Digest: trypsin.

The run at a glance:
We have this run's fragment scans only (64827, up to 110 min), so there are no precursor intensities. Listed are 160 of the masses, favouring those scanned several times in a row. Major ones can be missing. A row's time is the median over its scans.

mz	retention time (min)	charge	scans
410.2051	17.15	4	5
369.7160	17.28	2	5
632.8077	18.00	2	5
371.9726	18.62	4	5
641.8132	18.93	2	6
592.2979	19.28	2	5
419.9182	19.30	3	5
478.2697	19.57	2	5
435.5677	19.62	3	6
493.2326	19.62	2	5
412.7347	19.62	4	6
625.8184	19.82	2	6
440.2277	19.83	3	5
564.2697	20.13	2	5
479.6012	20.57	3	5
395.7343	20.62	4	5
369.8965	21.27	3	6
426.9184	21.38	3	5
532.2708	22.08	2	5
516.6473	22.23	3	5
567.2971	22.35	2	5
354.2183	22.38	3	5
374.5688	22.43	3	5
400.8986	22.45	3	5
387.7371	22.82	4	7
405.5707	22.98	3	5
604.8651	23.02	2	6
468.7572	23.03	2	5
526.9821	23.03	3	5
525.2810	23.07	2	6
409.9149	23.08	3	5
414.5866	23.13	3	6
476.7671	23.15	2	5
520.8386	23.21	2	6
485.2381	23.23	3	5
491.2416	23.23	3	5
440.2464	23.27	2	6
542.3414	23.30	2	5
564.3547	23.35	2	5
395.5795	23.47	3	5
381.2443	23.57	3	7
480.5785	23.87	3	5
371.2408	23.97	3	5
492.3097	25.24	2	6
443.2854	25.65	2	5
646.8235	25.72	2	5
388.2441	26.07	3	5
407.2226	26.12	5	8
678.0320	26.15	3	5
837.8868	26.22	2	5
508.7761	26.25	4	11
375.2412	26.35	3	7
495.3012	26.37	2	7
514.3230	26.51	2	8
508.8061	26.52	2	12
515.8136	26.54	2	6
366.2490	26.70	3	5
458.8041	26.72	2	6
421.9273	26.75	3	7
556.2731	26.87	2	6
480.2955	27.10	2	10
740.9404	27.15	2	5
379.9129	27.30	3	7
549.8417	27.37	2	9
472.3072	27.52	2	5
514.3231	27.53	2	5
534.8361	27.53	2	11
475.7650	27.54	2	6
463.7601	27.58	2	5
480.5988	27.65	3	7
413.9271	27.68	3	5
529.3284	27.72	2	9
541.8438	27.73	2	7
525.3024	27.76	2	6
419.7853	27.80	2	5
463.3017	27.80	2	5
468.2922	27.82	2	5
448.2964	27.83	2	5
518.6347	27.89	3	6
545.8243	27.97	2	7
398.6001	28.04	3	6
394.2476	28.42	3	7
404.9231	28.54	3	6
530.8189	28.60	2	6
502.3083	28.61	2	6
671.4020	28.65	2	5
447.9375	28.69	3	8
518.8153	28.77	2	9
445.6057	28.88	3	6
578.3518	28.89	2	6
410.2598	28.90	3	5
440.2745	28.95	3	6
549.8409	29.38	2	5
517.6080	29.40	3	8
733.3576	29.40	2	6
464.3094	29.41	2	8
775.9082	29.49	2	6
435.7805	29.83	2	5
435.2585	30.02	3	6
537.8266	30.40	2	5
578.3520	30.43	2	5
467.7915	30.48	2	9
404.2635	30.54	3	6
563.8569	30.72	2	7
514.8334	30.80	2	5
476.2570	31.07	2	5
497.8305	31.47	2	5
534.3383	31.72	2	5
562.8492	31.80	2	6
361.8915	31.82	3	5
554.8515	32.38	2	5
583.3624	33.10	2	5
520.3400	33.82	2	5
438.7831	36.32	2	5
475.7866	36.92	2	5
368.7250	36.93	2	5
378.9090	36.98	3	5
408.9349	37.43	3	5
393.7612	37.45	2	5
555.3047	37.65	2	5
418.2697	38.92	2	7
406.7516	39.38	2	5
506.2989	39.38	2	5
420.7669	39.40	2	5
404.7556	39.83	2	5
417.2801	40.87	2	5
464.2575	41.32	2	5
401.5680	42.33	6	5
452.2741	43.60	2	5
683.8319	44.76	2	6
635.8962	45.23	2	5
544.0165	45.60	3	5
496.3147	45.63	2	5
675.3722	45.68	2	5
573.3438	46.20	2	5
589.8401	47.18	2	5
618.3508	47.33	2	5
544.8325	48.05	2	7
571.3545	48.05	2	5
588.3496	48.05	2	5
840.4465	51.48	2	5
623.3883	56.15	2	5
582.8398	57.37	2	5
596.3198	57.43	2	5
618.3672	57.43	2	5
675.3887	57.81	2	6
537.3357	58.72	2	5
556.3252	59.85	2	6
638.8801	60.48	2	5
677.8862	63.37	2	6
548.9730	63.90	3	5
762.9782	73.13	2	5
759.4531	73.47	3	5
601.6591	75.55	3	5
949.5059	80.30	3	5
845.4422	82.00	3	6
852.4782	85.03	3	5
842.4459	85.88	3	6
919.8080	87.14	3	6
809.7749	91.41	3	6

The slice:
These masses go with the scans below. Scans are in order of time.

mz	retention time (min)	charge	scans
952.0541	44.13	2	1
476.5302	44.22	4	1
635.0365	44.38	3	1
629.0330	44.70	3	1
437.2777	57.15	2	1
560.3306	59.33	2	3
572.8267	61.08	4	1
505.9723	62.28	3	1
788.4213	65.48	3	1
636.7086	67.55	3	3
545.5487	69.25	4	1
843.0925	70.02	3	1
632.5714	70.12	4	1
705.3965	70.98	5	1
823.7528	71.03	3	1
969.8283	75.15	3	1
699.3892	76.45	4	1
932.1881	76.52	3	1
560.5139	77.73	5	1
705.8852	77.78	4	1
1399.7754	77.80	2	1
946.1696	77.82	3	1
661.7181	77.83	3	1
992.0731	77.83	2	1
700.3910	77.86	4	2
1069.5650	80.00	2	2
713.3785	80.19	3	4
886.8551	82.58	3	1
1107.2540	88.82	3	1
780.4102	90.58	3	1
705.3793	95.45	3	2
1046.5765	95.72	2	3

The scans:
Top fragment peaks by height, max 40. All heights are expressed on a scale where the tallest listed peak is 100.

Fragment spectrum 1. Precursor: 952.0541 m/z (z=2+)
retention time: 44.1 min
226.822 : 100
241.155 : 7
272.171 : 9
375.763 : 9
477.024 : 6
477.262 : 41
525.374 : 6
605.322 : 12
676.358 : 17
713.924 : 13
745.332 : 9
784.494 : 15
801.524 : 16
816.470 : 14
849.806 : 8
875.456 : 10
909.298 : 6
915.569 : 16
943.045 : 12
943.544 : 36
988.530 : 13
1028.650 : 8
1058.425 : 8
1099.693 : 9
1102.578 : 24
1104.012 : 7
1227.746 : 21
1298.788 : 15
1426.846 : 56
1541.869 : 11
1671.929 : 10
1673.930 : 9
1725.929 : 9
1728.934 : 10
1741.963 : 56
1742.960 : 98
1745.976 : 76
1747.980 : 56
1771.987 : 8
Best candidate: (tmtpro)-GDGAAGAALNPK(tmtpro)PR
Est. probability: 0.99
Peak labels: y2 (272.171) | y4 (801.524) | y5 (915.569) | y6 (1028.650) | y7 (1099.693) | y9 (1227.746) | y10 (1298.788) | y12 (1426.846) | y12^2 (713.924) | y13 (1541.869) | b2 (477.262) | b4 (605.322) | b5 (676.358) | b8 (875.456) | b9 (988.530) | b10 (1102.578) | b12^2 (816.470) | y4-17 (784.494) | p-18^2 (943.045) | p-17^2 (943.544)

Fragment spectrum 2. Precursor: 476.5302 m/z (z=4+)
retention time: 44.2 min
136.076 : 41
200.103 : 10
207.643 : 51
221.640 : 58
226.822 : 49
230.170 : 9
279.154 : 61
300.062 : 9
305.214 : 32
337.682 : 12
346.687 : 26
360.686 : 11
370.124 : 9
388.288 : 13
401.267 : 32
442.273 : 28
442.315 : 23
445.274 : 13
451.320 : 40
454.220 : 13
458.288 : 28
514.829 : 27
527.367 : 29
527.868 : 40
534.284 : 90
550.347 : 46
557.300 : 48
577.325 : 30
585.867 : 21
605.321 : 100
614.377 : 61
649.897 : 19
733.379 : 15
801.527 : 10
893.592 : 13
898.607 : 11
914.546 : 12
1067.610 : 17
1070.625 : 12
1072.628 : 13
Best candidate: (tmtpro)-GDGAAGAALNPK(tmtpro)PR
Est. probability: 0.99
Peak labels: y4 (801.527) | y4^2 (401.267) | y5^2 (458.288) | y6^2 (514.829) | y7^2 (550.347) | y8^2 (585.867) | y9^2 (614.377) | y10^2 (649.897) | b3 (534.284) | b4 (605.321) | b6 (733.379) | a4 (577.325) | internal-GAA (200.103) | whole tag (305.214)

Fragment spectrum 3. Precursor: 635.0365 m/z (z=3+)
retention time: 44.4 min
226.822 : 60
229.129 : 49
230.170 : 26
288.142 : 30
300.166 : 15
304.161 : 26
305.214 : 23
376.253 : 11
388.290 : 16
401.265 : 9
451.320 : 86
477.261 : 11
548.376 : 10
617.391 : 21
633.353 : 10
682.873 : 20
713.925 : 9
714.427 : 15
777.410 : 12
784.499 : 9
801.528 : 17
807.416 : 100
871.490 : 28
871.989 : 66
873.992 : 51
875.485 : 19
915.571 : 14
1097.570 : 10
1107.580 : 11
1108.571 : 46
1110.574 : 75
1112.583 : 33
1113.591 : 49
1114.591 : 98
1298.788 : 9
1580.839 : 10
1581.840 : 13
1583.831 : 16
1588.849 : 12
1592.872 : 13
Same neutral mass as scan 1, in a different charge state and at about the same time. Recurring here: scan 1's b2, y4, y5, y10 and y12^2.
Best candidate: (tmtpro)-GDGAAGAALNPK(tmtpro)PR
Est. probability: 0.90
Peak labels: y4 (801.528) | y4^2 (401.265) | y5 (915.571) | y10 (1298.788) | y12^2 (713.925) | b2 (477.261) | y4-17 (784.499) | whole tag (305.214) | y12^2 iso1 (714.427)

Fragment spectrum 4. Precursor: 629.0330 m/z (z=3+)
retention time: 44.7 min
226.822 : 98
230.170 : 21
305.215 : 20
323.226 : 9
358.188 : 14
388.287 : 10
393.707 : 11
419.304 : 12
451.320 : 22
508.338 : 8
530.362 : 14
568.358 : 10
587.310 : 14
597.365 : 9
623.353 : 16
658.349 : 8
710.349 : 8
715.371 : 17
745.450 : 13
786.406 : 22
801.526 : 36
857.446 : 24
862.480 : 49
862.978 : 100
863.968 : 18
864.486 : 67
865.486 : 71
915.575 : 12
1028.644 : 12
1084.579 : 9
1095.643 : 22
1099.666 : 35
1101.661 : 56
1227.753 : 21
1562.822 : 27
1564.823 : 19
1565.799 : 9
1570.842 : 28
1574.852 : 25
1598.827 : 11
Compared with scan 2, this peptide measures about 18.01 Da lighter. Recurring here: scan 2's y4. Shifted by that mass: that scan's b4 to 587.310, b6 to 715.371.
Best candidate: (tmtpro)-GD(-h2o)GAAGAALNPK(tmtpro)PR
Est. probability: 0.85
Peak labels: y4 (801.526) | y5 (915.575) | y6 (1028.644) | y9 (1227.753) | b4 (587.310) | b5 (658.349) | b6 (715.371) | b7 (786.406) | b8 (857.446) | b10 (1084.579) | p-17^3 (623.353) | whole tag (305.215)

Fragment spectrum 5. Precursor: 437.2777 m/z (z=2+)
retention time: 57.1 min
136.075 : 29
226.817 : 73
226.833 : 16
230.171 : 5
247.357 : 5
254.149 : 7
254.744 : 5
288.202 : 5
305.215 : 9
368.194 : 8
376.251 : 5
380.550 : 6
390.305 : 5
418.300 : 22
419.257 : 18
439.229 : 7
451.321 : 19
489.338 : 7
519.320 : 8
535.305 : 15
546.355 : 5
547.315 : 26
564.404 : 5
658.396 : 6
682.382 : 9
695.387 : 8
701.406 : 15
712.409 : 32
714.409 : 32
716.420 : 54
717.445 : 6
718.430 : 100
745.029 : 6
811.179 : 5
Best candidate: unknown

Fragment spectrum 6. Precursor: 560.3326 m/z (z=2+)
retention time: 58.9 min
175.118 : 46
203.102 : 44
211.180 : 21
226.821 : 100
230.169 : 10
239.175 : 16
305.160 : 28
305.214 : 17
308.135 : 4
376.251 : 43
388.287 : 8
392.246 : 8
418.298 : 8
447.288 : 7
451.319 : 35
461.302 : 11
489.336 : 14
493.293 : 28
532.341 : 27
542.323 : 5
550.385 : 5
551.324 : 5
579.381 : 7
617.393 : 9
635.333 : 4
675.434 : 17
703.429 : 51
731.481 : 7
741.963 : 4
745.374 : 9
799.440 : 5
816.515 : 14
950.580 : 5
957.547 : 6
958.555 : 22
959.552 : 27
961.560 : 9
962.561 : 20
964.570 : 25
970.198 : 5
Best candidate: (tmtpro)-STPILTPS
Est. probability: 0.70
Peak labels: y2 (203.102) | b1 (392.246) | b2 (493.293) | b4 (703.429) | b5 (816.515) | a4 (675.434) | p-18^2 (551.324) | whole tag (305.214)

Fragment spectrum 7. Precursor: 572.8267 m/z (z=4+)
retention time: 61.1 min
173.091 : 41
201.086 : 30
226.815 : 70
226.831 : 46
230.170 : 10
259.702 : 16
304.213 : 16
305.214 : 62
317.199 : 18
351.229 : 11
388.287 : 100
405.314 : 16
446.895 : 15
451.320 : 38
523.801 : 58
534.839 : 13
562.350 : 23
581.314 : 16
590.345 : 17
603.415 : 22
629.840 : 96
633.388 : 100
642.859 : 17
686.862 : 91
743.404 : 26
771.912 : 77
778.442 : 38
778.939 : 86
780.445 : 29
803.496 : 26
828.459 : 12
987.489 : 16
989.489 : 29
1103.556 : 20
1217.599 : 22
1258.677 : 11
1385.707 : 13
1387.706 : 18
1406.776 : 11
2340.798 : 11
Best candidate: AEK(tmtpro)LGINPDFYEK(tmtpro)R
Est. probability: 0.99
Peak labels: y2^2 (304.213) | y5^2 (523.801) | y6^2 (581.314) | y7 (1258.677) | y7^2 (629.840) | y8^2 (686.862) | y9^2 (743.404) | y10^2 (771.912) | y11^2 (828.459) | b2 (201.086) | b3 (633.388) | b3^2 (317.199) | b5 (803.496) | a2 (173.091) | internal-EK(tmtpro) (562.350) | internal-K(tmtpro)LG (603.415) | whole tag (305.214)

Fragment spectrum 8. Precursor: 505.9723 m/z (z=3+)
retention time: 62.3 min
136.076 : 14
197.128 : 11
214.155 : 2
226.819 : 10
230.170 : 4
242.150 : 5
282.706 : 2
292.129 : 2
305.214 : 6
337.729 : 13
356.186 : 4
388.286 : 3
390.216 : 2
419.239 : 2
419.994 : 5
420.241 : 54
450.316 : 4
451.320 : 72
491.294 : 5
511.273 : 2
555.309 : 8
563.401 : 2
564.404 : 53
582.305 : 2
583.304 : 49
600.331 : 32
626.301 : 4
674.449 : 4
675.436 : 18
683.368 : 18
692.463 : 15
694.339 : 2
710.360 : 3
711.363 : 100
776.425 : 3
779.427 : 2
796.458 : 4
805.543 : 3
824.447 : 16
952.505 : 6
Best candidate: (tmtpro)-DYQIQIK(tmtpro)
Est. probability: 0.99
Peak labels: y1 (451.320) | y2 (564.404) | y2^2 (282.706) | y3 (692.463) | y4 (805.543) | b1 (420.241) | b2 (583.304) | b3 (711.363) | b4 (824.447) | b5 (952.505) | y3-18 (674.449) | y3-17 (675.436) | b3-17 (694.339) | a2 (555.309) | a3 (683.368) | a4 (796.458) | internal-QI-28 (214.155) | internal-QI (242.150) | internal-YQ (292.129) | immonium Y (136.076) | whole tag (305.214)

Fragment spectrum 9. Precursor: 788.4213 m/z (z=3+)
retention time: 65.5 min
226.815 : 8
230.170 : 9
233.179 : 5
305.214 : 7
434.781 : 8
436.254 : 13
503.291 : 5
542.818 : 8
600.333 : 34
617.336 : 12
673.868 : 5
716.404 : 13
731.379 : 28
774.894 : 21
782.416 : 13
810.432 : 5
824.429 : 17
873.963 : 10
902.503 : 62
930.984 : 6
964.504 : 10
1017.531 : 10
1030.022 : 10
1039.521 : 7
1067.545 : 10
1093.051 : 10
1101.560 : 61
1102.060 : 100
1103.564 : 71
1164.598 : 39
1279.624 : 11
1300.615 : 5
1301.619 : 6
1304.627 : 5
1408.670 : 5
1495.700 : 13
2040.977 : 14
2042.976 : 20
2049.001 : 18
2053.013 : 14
Best candidate: (tmtpro)-MK(tmtpro)SEDFDSVVNTNLR
Est. probability: 0.99
Peak labels: y4 (503.291) | y5 (617.336) | y6 (716.404) | y8 (902.503) | y9 (1017.531) | y10 (1164.598) | y11 (1279.624) | y12 (1408.670) | y13 (1495.700) | y14^2 (964.504) | b1 (436.254) | b2^2 (434.781) | b4^2 (542.818) | b5^2 (600.333) | b6^2 (673.868) | b7^2 (731.379) | b8^2 (774.894) | b9^2 (824.429) | b10^2 (873.963) | b11^2 (930.984) | b13-17^2 (1030.022) | p-18^3 (782.416) | whole tag (305.214)

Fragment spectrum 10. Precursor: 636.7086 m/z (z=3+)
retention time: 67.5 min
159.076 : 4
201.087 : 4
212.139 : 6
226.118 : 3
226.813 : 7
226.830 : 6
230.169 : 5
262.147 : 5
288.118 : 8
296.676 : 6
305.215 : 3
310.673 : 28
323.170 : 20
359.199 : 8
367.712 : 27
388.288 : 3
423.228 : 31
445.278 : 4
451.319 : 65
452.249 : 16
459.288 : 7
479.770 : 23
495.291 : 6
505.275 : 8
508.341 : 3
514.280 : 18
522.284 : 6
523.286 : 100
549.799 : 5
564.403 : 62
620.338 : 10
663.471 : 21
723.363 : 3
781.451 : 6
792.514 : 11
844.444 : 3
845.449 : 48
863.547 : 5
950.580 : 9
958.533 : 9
Best candidate: (tmtpro)-M(ox)APPQISAEVLK(tmtpro)
Est. probability: 0.99
Peak labels: y1 (451.319) | y2 (564.403) | y3 (663.471) | y4 (792.514) | y5 (863.547) | y6 (950.580) | b1 (452.249) | b2 (523.286) | b3 (620.338) | b5 (845.449) | b6 (958.533) | b2-64 (459.288) | b2-18 (505.275) | b5-64 (781.451) | a2 (495.291) | internal-SA (159.076) | internal-AE (201.087) | internal-PQ (226.118) | internal-SAE (288.118) | internal-PPQ (323.170) | whole tag (305.215)

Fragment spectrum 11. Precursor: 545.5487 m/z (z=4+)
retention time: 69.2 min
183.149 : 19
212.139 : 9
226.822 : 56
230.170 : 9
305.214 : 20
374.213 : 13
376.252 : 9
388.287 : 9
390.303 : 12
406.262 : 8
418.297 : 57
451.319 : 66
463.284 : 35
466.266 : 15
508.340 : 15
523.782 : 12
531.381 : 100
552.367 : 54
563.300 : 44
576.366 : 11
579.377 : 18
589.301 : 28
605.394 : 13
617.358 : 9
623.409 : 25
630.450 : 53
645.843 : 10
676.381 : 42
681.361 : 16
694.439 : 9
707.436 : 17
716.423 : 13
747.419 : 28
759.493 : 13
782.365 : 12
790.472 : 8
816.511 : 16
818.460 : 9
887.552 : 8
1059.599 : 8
Best candidate: (tmtpro)-EELAAALMDSHQQK(tmtpro)
Est. probability: 0.99
Peak labels: y1 (451.319) | y2 (579.377) | y3 (707.436) | y5^2 (466.266) | y6^2 (523.782) | y7^2 (589.301) | y8^2 (645.843) | y9^2 (681.361) | b2 (563.300) | b3 (676.381) | b4 (747.419) | b5 (818.460) | a1 (406.262) | whole tag (305.214)

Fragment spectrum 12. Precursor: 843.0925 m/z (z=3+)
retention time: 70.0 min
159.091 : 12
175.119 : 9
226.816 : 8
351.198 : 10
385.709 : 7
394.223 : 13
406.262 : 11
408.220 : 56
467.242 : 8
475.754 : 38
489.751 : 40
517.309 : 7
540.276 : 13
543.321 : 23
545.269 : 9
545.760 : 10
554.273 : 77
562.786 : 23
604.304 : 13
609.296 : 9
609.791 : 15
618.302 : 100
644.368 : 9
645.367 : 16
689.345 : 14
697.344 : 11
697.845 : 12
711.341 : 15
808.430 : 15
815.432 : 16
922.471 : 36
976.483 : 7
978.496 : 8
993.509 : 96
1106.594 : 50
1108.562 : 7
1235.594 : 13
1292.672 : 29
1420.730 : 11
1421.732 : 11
Best candidate: (tmtpro)-THTGNYEQWIANYQQTLR
Est. probability: 0.99
Peak labels: y1 (175.119) | y4 (517.309) | y5 (645.367) | y6 (808.430) | y7 (922.471) | y8 (993.509) | y9 (1106.594) | y10 (1292.672) | y11 (1420.730) | b1 (406.262) | b2 (543.321) | b3 (644.368) | b4^2 (351.198) | b5 (815.432) | b5^2 (408.220) | b6 (978.496) | b6^2 (489.751) | b7^2 (554.273) | b8 (1235.594) | b8^2 (618.302) | b9^2 (711.341) | y8-17 (976.483) | b7-18^2 (545.269) | b7-17^2 (545.760) | b8-18^2 (609.296) | b8-17^2 (609.791) | immonium W (159.091) | y11 iso1 (1421.732)

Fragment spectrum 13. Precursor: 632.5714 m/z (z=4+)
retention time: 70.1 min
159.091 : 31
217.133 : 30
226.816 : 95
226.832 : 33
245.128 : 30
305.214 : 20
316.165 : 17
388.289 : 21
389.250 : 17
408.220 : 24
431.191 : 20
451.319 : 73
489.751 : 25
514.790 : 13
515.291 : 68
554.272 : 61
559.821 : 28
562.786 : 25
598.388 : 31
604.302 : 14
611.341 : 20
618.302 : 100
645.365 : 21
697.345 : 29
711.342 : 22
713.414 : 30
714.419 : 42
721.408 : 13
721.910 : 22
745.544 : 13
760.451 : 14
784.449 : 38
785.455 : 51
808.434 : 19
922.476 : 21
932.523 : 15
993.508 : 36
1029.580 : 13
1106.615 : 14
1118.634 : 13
Same neutral mass as scan 12, in a different charge state and at about the same time. The peaks in common include scan 12's b6^2, b7^2, b8^2, b9^2, y5, y6, y7 and y8.
Best candidate: (tmtpro)-THTGNYEQWIANYQQTLR
Est. probability: 0.99
Peak labels: y3 (389.250) | y5 (645.365) | y6 (808.434) | y7 (922.476) | y8 (993.508) | b5^2 (408.220) | b6^2 (489.751) | b7^2 (554.272) | b8^2 (618.302) | b9^2 (711.342) | immonium W (159.091) | whole tag (305.214)

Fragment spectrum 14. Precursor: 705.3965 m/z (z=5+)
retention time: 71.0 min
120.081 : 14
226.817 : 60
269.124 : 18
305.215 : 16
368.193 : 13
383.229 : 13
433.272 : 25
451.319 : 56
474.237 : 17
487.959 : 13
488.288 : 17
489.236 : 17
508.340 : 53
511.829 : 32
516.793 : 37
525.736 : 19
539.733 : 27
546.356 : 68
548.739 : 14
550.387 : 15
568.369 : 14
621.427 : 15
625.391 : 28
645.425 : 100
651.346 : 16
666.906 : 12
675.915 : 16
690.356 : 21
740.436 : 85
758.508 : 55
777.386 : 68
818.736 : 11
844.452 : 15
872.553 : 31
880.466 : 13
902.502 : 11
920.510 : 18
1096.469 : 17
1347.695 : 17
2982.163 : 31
Best candidate: (tmtpro)-K(tmtpro)VADLNTEIATASEEQSHGIAQIGK(tmtpro)
Est. probability: 0.90
Peak labels: y1 (451.319) | y2 (508.340) | y3 (621.427) | y13^2 (844.452) | b4^2 (511.829) | b5^2 (568.369) | b6^2 (625.391) | b7^2 (675.915) | b8^2 (740.436) | b7-18^2 (666.906) | whole tag (305.215)

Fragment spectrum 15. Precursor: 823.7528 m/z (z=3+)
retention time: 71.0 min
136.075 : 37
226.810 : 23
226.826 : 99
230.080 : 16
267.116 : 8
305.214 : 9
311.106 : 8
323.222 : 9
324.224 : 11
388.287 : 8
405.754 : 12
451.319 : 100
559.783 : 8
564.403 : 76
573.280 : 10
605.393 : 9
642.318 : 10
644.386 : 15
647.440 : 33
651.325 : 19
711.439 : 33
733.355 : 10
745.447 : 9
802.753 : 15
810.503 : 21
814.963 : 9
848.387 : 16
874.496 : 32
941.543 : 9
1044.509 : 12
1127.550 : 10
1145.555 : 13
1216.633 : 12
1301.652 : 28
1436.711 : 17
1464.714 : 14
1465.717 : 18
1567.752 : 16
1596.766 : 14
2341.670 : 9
Best candidate: TGEQFERPVTVGYMYM(ox)LK(tmtpro)
Est. probability: 0.99
Peak labels: y1 (451.319) | y2 (564.403) | y3 (711.439) | y4 (874.496) | b7 (848.387) | b9 (1044.509) | b10 (1145.555) | b10^2 (573.280) | b12 (1301.652) | b12^2 (651.325) | b13 (1464.714) | y3-64 (647.440) | y4-64 (810.503) | y5-64 (941.543) | b10-18 (1127.550) | b12-18^2 (642.318) | a13 (1436.711) | internal-YM(ox) (311.106) | immonium Y (136.075) | whole tag (305.214) | b13 iso1 (1465.717)

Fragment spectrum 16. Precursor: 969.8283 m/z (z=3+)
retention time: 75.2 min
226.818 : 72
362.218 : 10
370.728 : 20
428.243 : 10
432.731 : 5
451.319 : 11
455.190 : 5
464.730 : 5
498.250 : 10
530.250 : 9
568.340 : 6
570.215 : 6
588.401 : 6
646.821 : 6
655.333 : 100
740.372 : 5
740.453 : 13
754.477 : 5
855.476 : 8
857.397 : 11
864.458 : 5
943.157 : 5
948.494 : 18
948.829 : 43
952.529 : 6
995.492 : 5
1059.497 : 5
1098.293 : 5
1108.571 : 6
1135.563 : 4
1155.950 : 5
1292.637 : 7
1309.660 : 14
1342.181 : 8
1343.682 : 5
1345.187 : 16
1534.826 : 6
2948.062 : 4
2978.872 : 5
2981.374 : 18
Best candidate: (tmtpro)-AM(ox)YQNMLVVIDPNQDDQPALRR
Est. probability: 0.55
Runners-up: (tmtpro)-AMYQNM(ox)LVVIDPNQDDQPALRR - 0.05
These differ only in where the modification sits.
Peak labels for the leading candidate: y6 (740.453) | y6^2 (370.728) | y7 (855.476) | y7^2 (428.243) | y11 (1309.660) | y11^2 (655.333) | b6 (1059.497) | y6-17^2 (362.218) | y11-17 (1292.637) | y11-17^2 (646.821) | b5-64 (864.458) | b6-64 (995.492) | b7-64 (1108.571) | b11-64 (1534.826) | p-64^3 (948.494) | internal-DPNQ (455.190) | internal-PNQDD (570.215) | p-64^3 iso1 (948.829)

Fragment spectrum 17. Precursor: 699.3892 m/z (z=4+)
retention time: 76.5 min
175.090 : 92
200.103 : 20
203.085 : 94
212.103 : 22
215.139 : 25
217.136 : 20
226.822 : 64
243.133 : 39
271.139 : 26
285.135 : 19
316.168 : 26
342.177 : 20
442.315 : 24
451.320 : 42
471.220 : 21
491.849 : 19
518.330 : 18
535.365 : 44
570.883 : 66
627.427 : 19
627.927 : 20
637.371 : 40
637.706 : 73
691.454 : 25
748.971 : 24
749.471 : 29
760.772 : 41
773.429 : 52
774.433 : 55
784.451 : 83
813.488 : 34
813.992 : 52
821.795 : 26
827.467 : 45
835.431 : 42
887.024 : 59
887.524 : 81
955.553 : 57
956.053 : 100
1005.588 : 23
Best candidate: AMIEAGAAAVHFEDQLASVK(tmtpro)K(tmtpro)
Est. probability: 0.99
Peak labels: y1 (451.320) | y2^2 (442.315) | y3^2 (491.849) | y4^2 (535.365) | y5^2 (570.883) | y6^2 (627.427) | y7^2 (691.454) | y8^2 (748.971) | y9^2 (813.488) | y10^2 (887.024) | y11^2 (955.553) | y11^3 (637.371) | b2 (203.085) | b3 (316.168) | a2 (175.090) | internal-AGA (200.103) | internal-AGAA (271.139) | y6^2 iso1 (627.927) | y11^3 iso1 (637.706) | y8^2 iso1 (749.471) | y9^2 iso1 (813.992) | y10^2 iso1 (887.524) | y11^2 iso1 (956.053)

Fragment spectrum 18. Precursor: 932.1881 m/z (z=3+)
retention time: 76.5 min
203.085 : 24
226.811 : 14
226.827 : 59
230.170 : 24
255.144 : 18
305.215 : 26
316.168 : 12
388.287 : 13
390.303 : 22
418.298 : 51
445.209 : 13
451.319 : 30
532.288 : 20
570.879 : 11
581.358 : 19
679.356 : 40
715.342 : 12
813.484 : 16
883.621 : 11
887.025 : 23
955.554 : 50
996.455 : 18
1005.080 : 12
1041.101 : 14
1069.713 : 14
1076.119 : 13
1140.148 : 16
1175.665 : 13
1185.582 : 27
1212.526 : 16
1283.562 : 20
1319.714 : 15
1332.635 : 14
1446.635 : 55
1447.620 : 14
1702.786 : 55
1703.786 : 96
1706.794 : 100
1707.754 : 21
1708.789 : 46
The same neutral mass as scan 17, in a different charge state and at about the same time. Recurring here: that scan's b2, b3, y1, y5^2, y9^2, y10^2 and y11^2.
Best candidate: AMIEAGAAAVHFEDQLASVK(tmtpro)K(tmtpro)
Est. probability: 0.99
Peak labels: y1 (451.319) | y2 (883.621) | y4 (1069.713) | y5^2 (570.879) | y9^2 (813.484) | y10^2 (887.025) | y11^2 (955.554) | y12^2 (1005.080) | y14^2 (1076.119) | y16^2 (1140.148) | y17^2 (1175.665) | b2 (203.085) | b3 (316.168) | b4 (445.209) | b8 (715.342) | b17-17 (1708.789) | whole tag (305.215)

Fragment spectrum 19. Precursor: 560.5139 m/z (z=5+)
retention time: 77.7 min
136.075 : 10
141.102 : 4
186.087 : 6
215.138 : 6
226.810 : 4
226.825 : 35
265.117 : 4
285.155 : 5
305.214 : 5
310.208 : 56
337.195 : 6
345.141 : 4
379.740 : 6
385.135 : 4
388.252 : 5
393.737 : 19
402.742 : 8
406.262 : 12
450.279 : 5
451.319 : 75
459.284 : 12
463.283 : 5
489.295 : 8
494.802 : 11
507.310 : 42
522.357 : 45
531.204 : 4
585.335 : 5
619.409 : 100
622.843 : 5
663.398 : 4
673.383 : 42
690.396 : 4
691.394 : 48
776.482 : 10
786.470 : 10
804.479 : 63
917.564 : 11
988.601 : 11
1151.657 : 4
Best candidate: (tmtpro)-TTPSIIAYTQDGETLVGQPAK(tmtpro)
Est. probability: 0.98
Peak labels: y1 (451.319) | y2 (522.357) | y3 (619.409) | y3^2 (310.208) | b1 (406.262) | b2 (507.310) | b4 (691.394) | b5 (804.479) | b6 (917.564) | b7 (988.601) | b8 (1151.657) | b2-18 (489.295) | b4-18 (673.383) | b5-18 (786.470) | a4 (663.398) | a5 (776.482) | internal-GQ (186.087) | internal-TL (215.138) | internal-YT (265.117) | internal-VGQ (285.155) | internal-TQD (345.141) | immonium Y (136.075) | whole tag (305.214)

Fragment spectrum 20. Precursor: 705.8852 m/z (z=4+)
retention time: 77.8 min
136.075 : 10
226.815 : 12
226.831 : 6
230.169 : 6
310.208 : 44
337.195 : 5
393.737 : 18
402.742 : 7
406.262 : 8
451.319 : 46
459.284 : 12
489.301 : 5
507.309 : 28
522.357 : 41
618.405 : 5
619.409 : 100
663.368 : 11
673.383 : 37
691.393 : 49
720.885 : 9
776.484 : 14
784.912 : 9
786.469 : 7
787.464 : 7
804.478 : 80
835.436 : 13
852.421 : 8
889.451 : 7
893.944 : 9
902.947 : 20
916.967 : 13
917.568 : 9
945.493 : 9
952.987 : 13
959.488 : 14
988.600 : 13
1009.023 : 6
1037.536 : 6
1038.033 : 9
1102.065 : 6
Compared with scan 19, the neutral mass is about 21.98 Da heavier. Recurring here: scan 19's b4, b5, b6, b7, y1, y2, y3 and y3^2.
Best candidate: (tmtpro)-TTPSIIAYTQDGETLVGQPAK(tmtpro) with a sodium ion in place of a proton (+21.982 Da) (unlocalised)
Est. probability: 0.90
Peak labels: y1 (451.319) | y2 (522.357) | y3 (619.409) | y3^2 (310.208) | y11^2 (720.885) | y12^2 (784.912) | y13^2 (835.436) | y14^2 (916.967) | y16^2 (1009.023) | b1 (406.262) | b2 (507.309) | b4 (691.393) | b5 (804.478) | b6 (917.568) | b7 (988.600) | y5-17 (787.464) | b2-18 (489.301) | b4-18 (673.383) | b5-18 (786.469) | a5 (776.484) | immonium Y (136.075)

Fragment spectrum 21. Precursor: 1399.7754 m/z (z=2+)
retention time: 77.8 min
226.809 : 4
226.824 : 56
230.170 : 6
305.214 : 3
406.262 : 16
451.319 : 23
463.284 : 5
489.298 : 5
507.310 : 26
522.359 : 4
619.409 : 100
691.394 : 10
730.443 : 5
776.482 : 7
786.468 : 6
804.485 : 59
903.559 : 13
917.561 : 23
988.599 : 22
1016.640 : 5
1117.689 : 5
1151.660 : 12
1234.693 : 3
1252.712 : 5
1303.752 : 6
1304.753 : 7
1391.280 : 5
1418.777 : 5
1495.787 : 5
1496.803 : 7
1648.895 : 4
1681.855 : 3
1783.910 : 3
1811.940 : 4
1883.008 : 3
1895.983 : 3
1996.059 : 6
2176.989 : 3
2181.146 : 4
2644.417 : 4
Same neutral mass as scan 19, in a different charge state and at about the same time. Recurring here: that scan's b4, b5, b6, b7, b8, y1, y2 and y3.
Best candidate: (tmtpro)-TTPSIIAYTQDGETLVGQPAK(tmtpro)
Est. probability: 0.99
Peak labels: y1 (451.319) | y2 (522.359) | y3 (619.409) | y6 (903.559) | y7 (1016.640) | y8 (1117.689) | y10 (1303.752) | y11 (1418.777) | b1 (406.262) | b2 (507.310) | b4 (691.394) | b5 (804.485) | b6 (917.561) | b7 (988.599) | b8 (1151.660) | b9 (1252.712) | b11 (1495.787) | b13 (1681.855) | b15 (1895.983) | y4-17 (730.443) | b2-18 (489.298) | b5-18 (786.468) | b9-18 (1234.693) | a5 (776.482) | whole tag (305.214) | y10 iso1 (1304.753)

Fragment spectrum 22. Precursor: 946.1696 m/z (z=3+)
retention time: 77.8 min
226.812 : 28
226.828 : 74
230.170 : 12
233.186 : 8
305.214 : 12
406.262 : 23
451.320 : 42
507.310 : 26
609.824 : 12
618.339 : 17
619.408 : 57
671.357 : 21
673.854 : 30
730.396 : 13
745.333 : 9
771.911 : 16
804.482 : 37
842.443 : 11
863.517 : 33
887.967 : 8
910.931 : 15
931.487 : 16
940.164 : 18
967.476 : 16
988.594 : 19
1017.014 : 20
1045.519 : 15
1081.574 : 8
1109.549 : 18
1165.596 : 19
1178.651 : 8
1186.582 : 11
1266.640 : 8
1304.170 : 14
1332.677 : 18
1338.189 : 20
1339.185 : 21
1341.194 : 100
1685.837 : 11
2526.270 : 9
Best candidate: (tmtpro)-TTPSIIAYTQDGETLVGQPAK(tmtpro) and a potassium ion in place of a proton (+37.956 Da), position not fixed by the fragments
Est. probability: 0.40
Peak labels: y1 (451.320) | y3 (619.408) | y10^2 (671.357) | y13 (1685.837) | y16^2 (1017.014) | y19^2 (1165.596) | b1 (406.262) | b2 (507.310) | b5 (804.482) | b7 (988.594) | p-18^3 (940.164) | whole tag (305.214)

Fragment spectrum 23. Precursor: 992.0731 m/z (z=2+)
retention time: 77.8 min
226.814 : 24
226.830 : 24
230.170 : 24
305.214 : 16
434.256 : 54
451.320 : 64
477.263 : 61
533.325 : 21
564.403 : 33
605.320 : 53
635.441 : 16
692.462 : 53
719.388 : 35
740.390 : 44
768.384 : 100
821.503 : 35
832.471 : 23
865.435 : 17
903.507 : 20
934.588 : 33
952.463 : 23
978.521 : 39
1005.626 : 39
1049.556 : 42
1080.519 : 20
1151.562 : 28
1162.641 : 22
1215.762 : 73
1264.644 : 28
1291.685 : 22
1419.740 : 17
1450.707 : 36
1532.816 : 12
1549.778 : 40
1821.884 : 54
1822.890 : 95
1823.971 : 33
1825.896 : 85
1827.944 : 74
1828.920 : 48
Best candidate: (tmtpro)-GDQYPIALEGALK(tmtpro)
Est. probability: 0.99
Peak labels: y1 (451.320) | y2 (564.403) | y3 (635.441) | y4 (692.462) | y5 (821.503) | y6 (934.588) | y7 (1005.626) | y9 (1215.762) | b2 (477.263) | b3 (605.320) | b4 (768.384) | b5 (865.435) | b6 (978.521) | b7 (1049.556) | b8 (1162.641) | b9 (1291.685) | b11 (1419.740) | b12 (1532.816) | a4 (740.390) | whole tag (305.214)
Likely co-fragmented peptide: (tmtpro)-EVGELAQGGAFGSIMGR (2+, m/z 992.02): b2 (533.325) | b4 (719.388) | b5 (832.471) | b6 (903.507) | y10 (952.463) | y11 (1080.519) | y12 (1151.562) | y13 (1264.644) | y15 (1450.707) | y16 (1549.778)

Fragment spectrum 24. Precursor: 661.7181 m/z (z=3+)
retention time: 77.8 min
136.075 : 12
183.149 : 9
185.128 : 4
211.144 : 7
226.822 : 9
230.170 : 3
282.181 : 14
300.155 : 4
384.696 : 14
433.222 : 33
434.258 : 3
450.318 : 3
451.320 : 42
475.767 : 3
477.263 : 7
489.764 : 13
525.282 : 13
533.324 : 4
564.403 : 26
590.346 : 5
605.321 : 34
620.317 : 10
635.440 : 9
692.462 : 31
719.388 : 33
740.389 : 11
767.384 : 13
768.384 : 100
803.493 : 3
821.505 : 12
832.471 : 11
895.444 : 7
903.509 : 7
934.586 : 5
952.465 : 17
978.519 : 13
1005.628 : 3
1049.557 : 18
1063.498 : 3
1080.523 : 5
Same neutral mass as scan 23, at another charge and at about the same time. Shared peaks include that scan's b7, y1, y2, y3, y4, y5, y6 and y7.
Best candidate: (tmtpro)-GDQYPIALEGALK(tmtpro)
Est. probability: 0.99
Peak labels: y1 (451.320) | y2 (564.403) | y3 (635.440) | y4 (692.462) | y5 (821.505) | y6 (934.586) | y7 (1005.628) | b2 (477.263) | b3 (605.321) | b4 (768.384) | b6 (978.519) | b7 (1049.557) | y5-18 (803.493) | a4 (740.389) | internal-PI-28 (183.149) | internal-IA (185.128) | internal-PI (211.144) | internal-PIA (282.181) | internal-LEG (300.155) | immonium Y (136.075)
Likely co-fragmented peptide: (tmtpro)-EVGELAQGGAFGSIMGR (3+, m/z 661.68): b2 (533.324) | b3 (590.346) | y6 (620.317) | b4 (719.388) | y7 (767.384) | b5 (832.471) | y9 (895.444) | b6 (903.509) | y10 (952.465) | y11 (1080.523)

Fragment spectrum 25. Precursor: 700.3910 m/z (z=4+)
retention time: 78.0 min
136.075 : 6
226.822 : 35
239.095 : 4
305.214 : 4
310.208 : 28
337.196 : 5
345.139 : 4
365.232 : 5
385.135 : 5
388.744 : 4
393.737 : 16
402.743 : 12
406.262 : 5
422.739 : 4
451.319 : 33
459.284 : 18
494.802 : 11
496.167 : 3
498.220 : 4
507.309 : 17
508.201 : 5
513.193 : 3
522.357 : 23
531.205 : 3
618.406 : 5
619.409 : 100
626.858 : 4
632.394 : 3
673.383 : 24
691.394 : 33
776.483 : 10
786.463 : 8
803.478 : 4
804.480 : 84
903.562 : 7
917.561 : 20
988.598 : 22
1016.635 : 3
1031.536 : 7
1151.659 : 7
The same neutral mass as scan 21, in a different charge state and at about the same time. Recurring here: scan 21's b6, b7, b8, y1, y2, y3, y6 and y7.
Best candidate: (tmtpro)-TTPSIIAYTQDGETLVGQPAK(tmtpro)
Est. probability: 0.99
Peak labels: y1 (451.319) | y2 (522.357) | y3 (619.409) | y3^2 (310.208) | y6 (903.562) | y7 (1016.635) | b1 (406.262) | b2 (507.309) | b4 (691.394) | b5 (804.480) | b6 (917.561) | b7 (988.598) | b8 (1151.659) | b4-18 (673.383) | b5-18 (786.463) | a5 (776.483) | internal-TQD (345.139) | internal-YTQD (508.201) | immonium Y (136.075) | whole tag (305.214)

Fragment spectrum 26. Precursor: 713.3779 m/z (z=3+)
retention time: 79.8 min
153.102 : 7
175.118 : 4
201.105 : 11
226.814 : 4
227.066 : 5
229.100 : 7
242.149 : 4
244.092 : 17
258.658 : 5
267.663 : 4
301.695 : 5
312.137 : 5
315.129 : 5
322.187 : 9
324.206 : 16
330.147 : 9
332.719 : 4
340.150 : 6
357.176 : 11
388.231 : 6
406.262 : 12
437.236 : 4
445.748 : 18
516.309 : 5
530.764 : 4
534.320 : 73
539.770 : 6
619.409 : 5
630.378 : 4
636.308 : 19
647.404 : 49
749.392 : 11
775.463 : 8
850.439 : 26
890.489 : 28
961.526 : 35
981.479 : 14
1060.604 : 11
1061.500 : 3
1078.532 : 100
Best candidate: (tmtpro)-TQLQDAVPMTLGQEFR
Est. probability: 0.99
Peak labels: y1 (175.118) | y2 (322.187) | y5 (636.308) | y6 (749.392) | y7 (850.439) | y8 (981.479) | y9 (1078.532) | y9^2 (539.770) | b1 (406.262) | b2 (534.320) | b3 (647.404) | b4 (775.463) | b5 (890.489) | b6 (961.526) | y9-17 (1061.500) | y9-18^2 (530.764) | b2-18 (516.309) | b3-17 (630.378) | a3 (619.409) | internal-PM-28 (201.105) | internal-PM (229.100) | internal-QL (242.149) | internal-QD (244.092) | internal-PMT-18 (312.137) | internal-QDA (315.129) | internal-PMT (330.147) | internal-LQD (357.176)

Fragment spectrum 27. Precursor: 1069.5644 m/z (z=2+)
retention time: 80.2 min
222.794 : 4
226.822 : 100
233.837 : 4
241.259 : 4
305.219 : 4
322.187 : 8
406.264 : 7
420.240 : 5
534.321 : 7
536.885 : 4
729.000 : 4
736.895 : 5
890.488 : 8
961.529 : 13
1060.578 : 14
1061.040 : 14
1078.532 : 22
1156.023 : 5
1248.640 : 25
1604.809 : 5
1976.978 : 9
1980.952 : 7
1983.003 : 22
The same neutral mass as scan 26, at another charge and at about the same time. The peaks in common include that scan's b1, b2, b5, b6, y2 and y9.
Best candidate: (tmtpro)-TQLQDAVPMTLGQEFR
Est. probability: 0.90
Peak labels: y2 (322.187) | y9 (1078.532) | y11 (1248.640) | y14 (1604.809) | b1 (406.264) | b2 (534.321) | b5 (890.488) | b6 (961.529) | p-17^2 (1061.040)

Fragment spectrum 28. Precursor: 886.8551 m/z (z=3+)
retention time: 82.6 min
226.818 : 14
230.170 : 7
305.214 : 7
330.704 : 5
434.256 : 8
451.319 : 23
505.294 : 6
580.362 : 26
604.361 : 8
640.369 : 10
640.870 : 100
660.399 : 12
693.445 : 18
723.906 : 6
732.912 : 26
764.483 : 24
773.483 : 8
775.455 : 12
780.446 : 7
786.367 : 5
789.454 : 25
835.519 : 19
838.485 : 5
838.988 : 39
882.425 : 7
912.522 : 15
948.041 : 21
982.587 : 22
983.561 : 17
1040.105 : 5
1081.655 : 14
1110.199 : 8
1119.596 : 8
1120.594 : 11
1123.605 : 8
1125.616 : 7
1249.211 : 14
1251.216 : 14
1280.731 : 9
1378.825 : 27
Best candidate: (tmtpro)-EAVEK(tmtpro)DPSIVFAAIEK(tmtpro)
Est. probability: 0.99
Peak labels: y1 (451.319) | y2 (580.362) | y3 (693.445) | y4 (764.483) | y5 (835.519) | y6 (982.587) | y7 (1081.655) | y10 (1378.825) | b1 (434.256) | b2 (505.294) | b3 (604.361) | b6 (1280.731) | b6^2 (640.870) | b8^2 (732.912) | b9^2 (789.454) | b10^2 (838.988) | b11^2 (912.522) | b12^2 (948.041) | b13^2 (983.561) | b14^2 (1040.105) | b8-18^2 (723.906) | b9-18^2 (780.446) | whole tag (305.214)

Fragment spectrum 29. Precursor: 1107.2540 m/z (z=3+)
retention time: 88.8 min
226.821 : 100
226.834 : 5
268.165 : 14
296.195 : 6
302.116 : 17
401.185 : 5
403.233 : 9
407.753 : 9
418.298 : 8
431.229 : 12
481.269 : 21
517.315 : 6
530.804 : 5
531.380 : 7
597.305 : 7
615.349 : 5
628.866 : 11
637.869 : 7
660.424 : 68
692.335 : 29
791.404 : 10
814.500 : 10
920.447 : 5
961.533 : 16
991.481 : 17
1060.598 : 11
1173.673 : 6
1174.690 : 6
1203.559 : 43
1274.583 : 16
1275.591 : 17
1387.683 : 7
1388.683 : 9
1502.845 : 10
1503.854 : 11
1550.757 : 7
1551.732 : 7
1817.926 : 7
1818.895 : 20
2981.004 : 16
Best candidate: (tmtpro)-ILEPGM(ox)VLTVEPGLYIAPDAEVPEQYR
Est. probability: 0.99
Peak labels: y5 (692.335) | y6 (791.404) | y7 (920.447) | y8 (991.481) | y10 (1203.559) | y12 (1387.683) | y13 (1550.757) | b1 (418.298) | b2 (531.380) | b3 (660.424) | b5 (814.500) | b6 (961.533) | b7 (1060.598) | b11 (1502.845) | internal-PGL (268.165) | internal-PGM(ox) (302.116) | internal-PGM(ox)V (401.185) | internal-PGLY (431.229) | internal-PGLYIA (615.349) | y12 iso1 (1388.683) | b11 iso1 (1503.854)

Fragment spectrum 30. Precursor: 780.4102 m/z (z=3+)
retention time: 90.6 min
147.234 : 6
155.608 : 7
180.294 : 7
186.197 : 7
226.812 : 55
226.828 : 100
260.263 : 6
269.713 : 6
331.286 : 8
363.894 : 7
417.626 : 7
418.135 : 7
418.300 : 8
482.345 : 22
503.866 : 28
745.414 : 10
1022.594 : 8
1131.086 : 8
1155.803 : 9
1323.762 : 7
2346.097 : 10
Best candidate: none found

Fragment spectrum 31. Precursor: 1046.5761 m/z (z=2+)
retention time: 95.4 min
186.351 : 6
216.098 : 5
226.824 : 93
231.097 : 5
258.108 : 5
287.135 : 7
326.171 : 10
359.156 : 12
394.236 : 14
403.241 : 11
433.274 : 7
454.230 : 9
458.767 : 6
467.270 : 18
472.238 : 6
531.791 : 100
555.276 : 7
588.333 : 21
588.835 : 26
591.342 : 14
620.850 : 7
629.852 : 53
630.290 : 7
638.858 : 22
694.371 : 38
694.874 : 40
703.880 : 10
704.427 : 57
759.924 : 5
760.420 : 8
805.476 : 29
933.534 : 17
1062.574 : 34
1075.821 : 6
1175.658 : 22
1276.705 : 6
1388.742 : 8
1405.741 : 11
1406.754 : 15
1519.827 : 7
Best candidate: (tmtpro)-QASITQELTEIVSGAAAV
Est. probability: 0.99
Peak labels: b1 (433.274) | b3 (591.342) | b4 (704.427) | b5 (805.476) | b6 (933.534) | b7 (1062.574) | b8 (1175.658) | b9 (1276.705) | b10 (1405.741) | internal-SGA (216.098) | internal-SGAA (287.135) | internal-TQE (359.156) | internal-ITQE (472.238) | b10 iso1 (1406.754)

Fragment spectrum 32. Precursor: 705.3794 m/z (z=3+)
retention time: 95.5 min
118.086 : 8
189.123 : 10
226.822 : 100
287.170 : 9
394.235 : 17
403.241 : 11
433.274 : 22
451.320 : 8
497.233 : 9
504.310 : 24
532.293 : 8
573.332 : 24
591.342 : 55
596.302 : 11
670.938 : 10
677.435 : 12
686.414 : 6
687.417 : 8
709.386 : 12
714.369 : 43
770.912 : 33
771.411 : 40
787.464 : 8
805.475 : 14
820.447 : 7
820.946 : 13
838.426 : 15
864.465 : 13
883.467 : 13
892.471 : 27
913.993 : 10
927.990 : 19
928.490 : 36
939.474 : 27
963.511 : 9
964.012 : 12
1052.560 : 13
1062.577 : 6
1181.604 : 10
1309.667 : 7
Best candidate: none found

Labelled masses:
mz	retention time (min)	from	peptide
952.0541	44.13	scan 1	(tmtpro)-GDGAAGAALNPK(tmtpro)PR
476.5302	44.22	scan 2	(tmtpro)-GDGAAGAALNPK(tmtpro)PR
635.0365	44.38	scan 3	(tmtpro)-GDGAAGAALNPK(tmtpro)PR
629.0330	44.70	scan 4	(tmtpro)-GD(-h2o)GAAGAALNPK(tmtpro)PR
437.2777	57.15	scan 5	unknown
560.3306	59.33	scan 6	(tmtpro)-STPILTPS (uncertain)
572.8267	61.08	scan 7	AEK(tmtpro)LGINPDFYEK(tmtpro)R
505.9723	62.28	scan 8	(tmtpro)-DYQIQIK(tmtpro)
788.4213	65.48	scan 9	(tmtpro)-MK(tmtpro)SEDFDSVVNTNLR
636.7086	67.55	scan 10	(tmtpro)-M(ox)APPQISAEVLK(tmtpro)
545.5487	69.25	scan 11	(tmtpro)-EELAAALMDSHQQK(tmtpro)
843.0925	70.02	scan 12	(tmtpro)-THTGNYEQWIANYQQTLR
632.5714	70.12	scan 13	(tmtpro)-THTGNYEQWIANYQQTLR
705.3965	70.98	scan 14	(tmtpro)-K(tmtpro)VADLNTEIATASEEQSHGIAQIGK(tmtpro)
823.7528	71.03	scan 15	TGEQFERPVTVGYMYM(ox)LK(tmtpro)
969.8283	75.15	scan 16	(tmtpro)-AM(ox)YQNMLVVIDPNQDDQPALRR (uncertain)
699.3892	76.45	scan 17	AMIEAGAAAVHFEDQLASVK(tmtpro)K(tmtpro)
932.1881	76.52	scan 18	AMIEAGAAAVHFEDQLASVK(tmtpro)K(tmtpro)
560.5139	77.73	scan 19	(tmtpro)-TTPSIIAYTQDGETLVGQPAK(tmtpro)
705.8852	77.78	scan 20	(tmtpro)-TTPSIIAYTQDGETLVGQPAK(tmtpro) plus a sodium ion in place of a proton (+21.982 Da), site not determined
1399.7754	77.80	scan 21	(tmtpro)-TTPSIIAYTQDGETLVGQPAK(tmtpro)
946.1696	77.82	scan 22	(tmtpro)-TTPSIIAYTQDGETLVGQPAK(tmtpro) plus a potassium ion in place of a proton (+37.956 Da), site not determined (only a guess)
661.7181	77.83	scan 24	(tmtpro)-GDQYPIALEGALK(tmtpro)
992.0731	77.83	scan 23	(tmtpro)-GDQYPIALEGALK(tmtpro)
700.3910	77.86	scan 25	(tmtpro)-TTPSIIAYTQDGETLVGQPAK(tmtpro)
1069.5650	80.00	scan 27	(tmtpro)-TQLQDAVPMTLGQEFR
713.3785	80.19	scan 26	(tmtpro)-TQLQDAVPMTLGQEFR
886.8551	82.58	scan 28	(tmtpro)-EAVEK(tmtpro)DPSIVFAAIEK(tmtpro)
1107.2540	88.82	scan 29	(tmtpro)-ILEPGM(ox)VLTVEPGLYIAPDAEVPEQYR
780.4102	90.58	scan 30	unknown
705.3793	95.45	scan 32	unknown
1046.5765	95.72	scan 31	(tmtpro)-QASITQELTEIVSGAAAV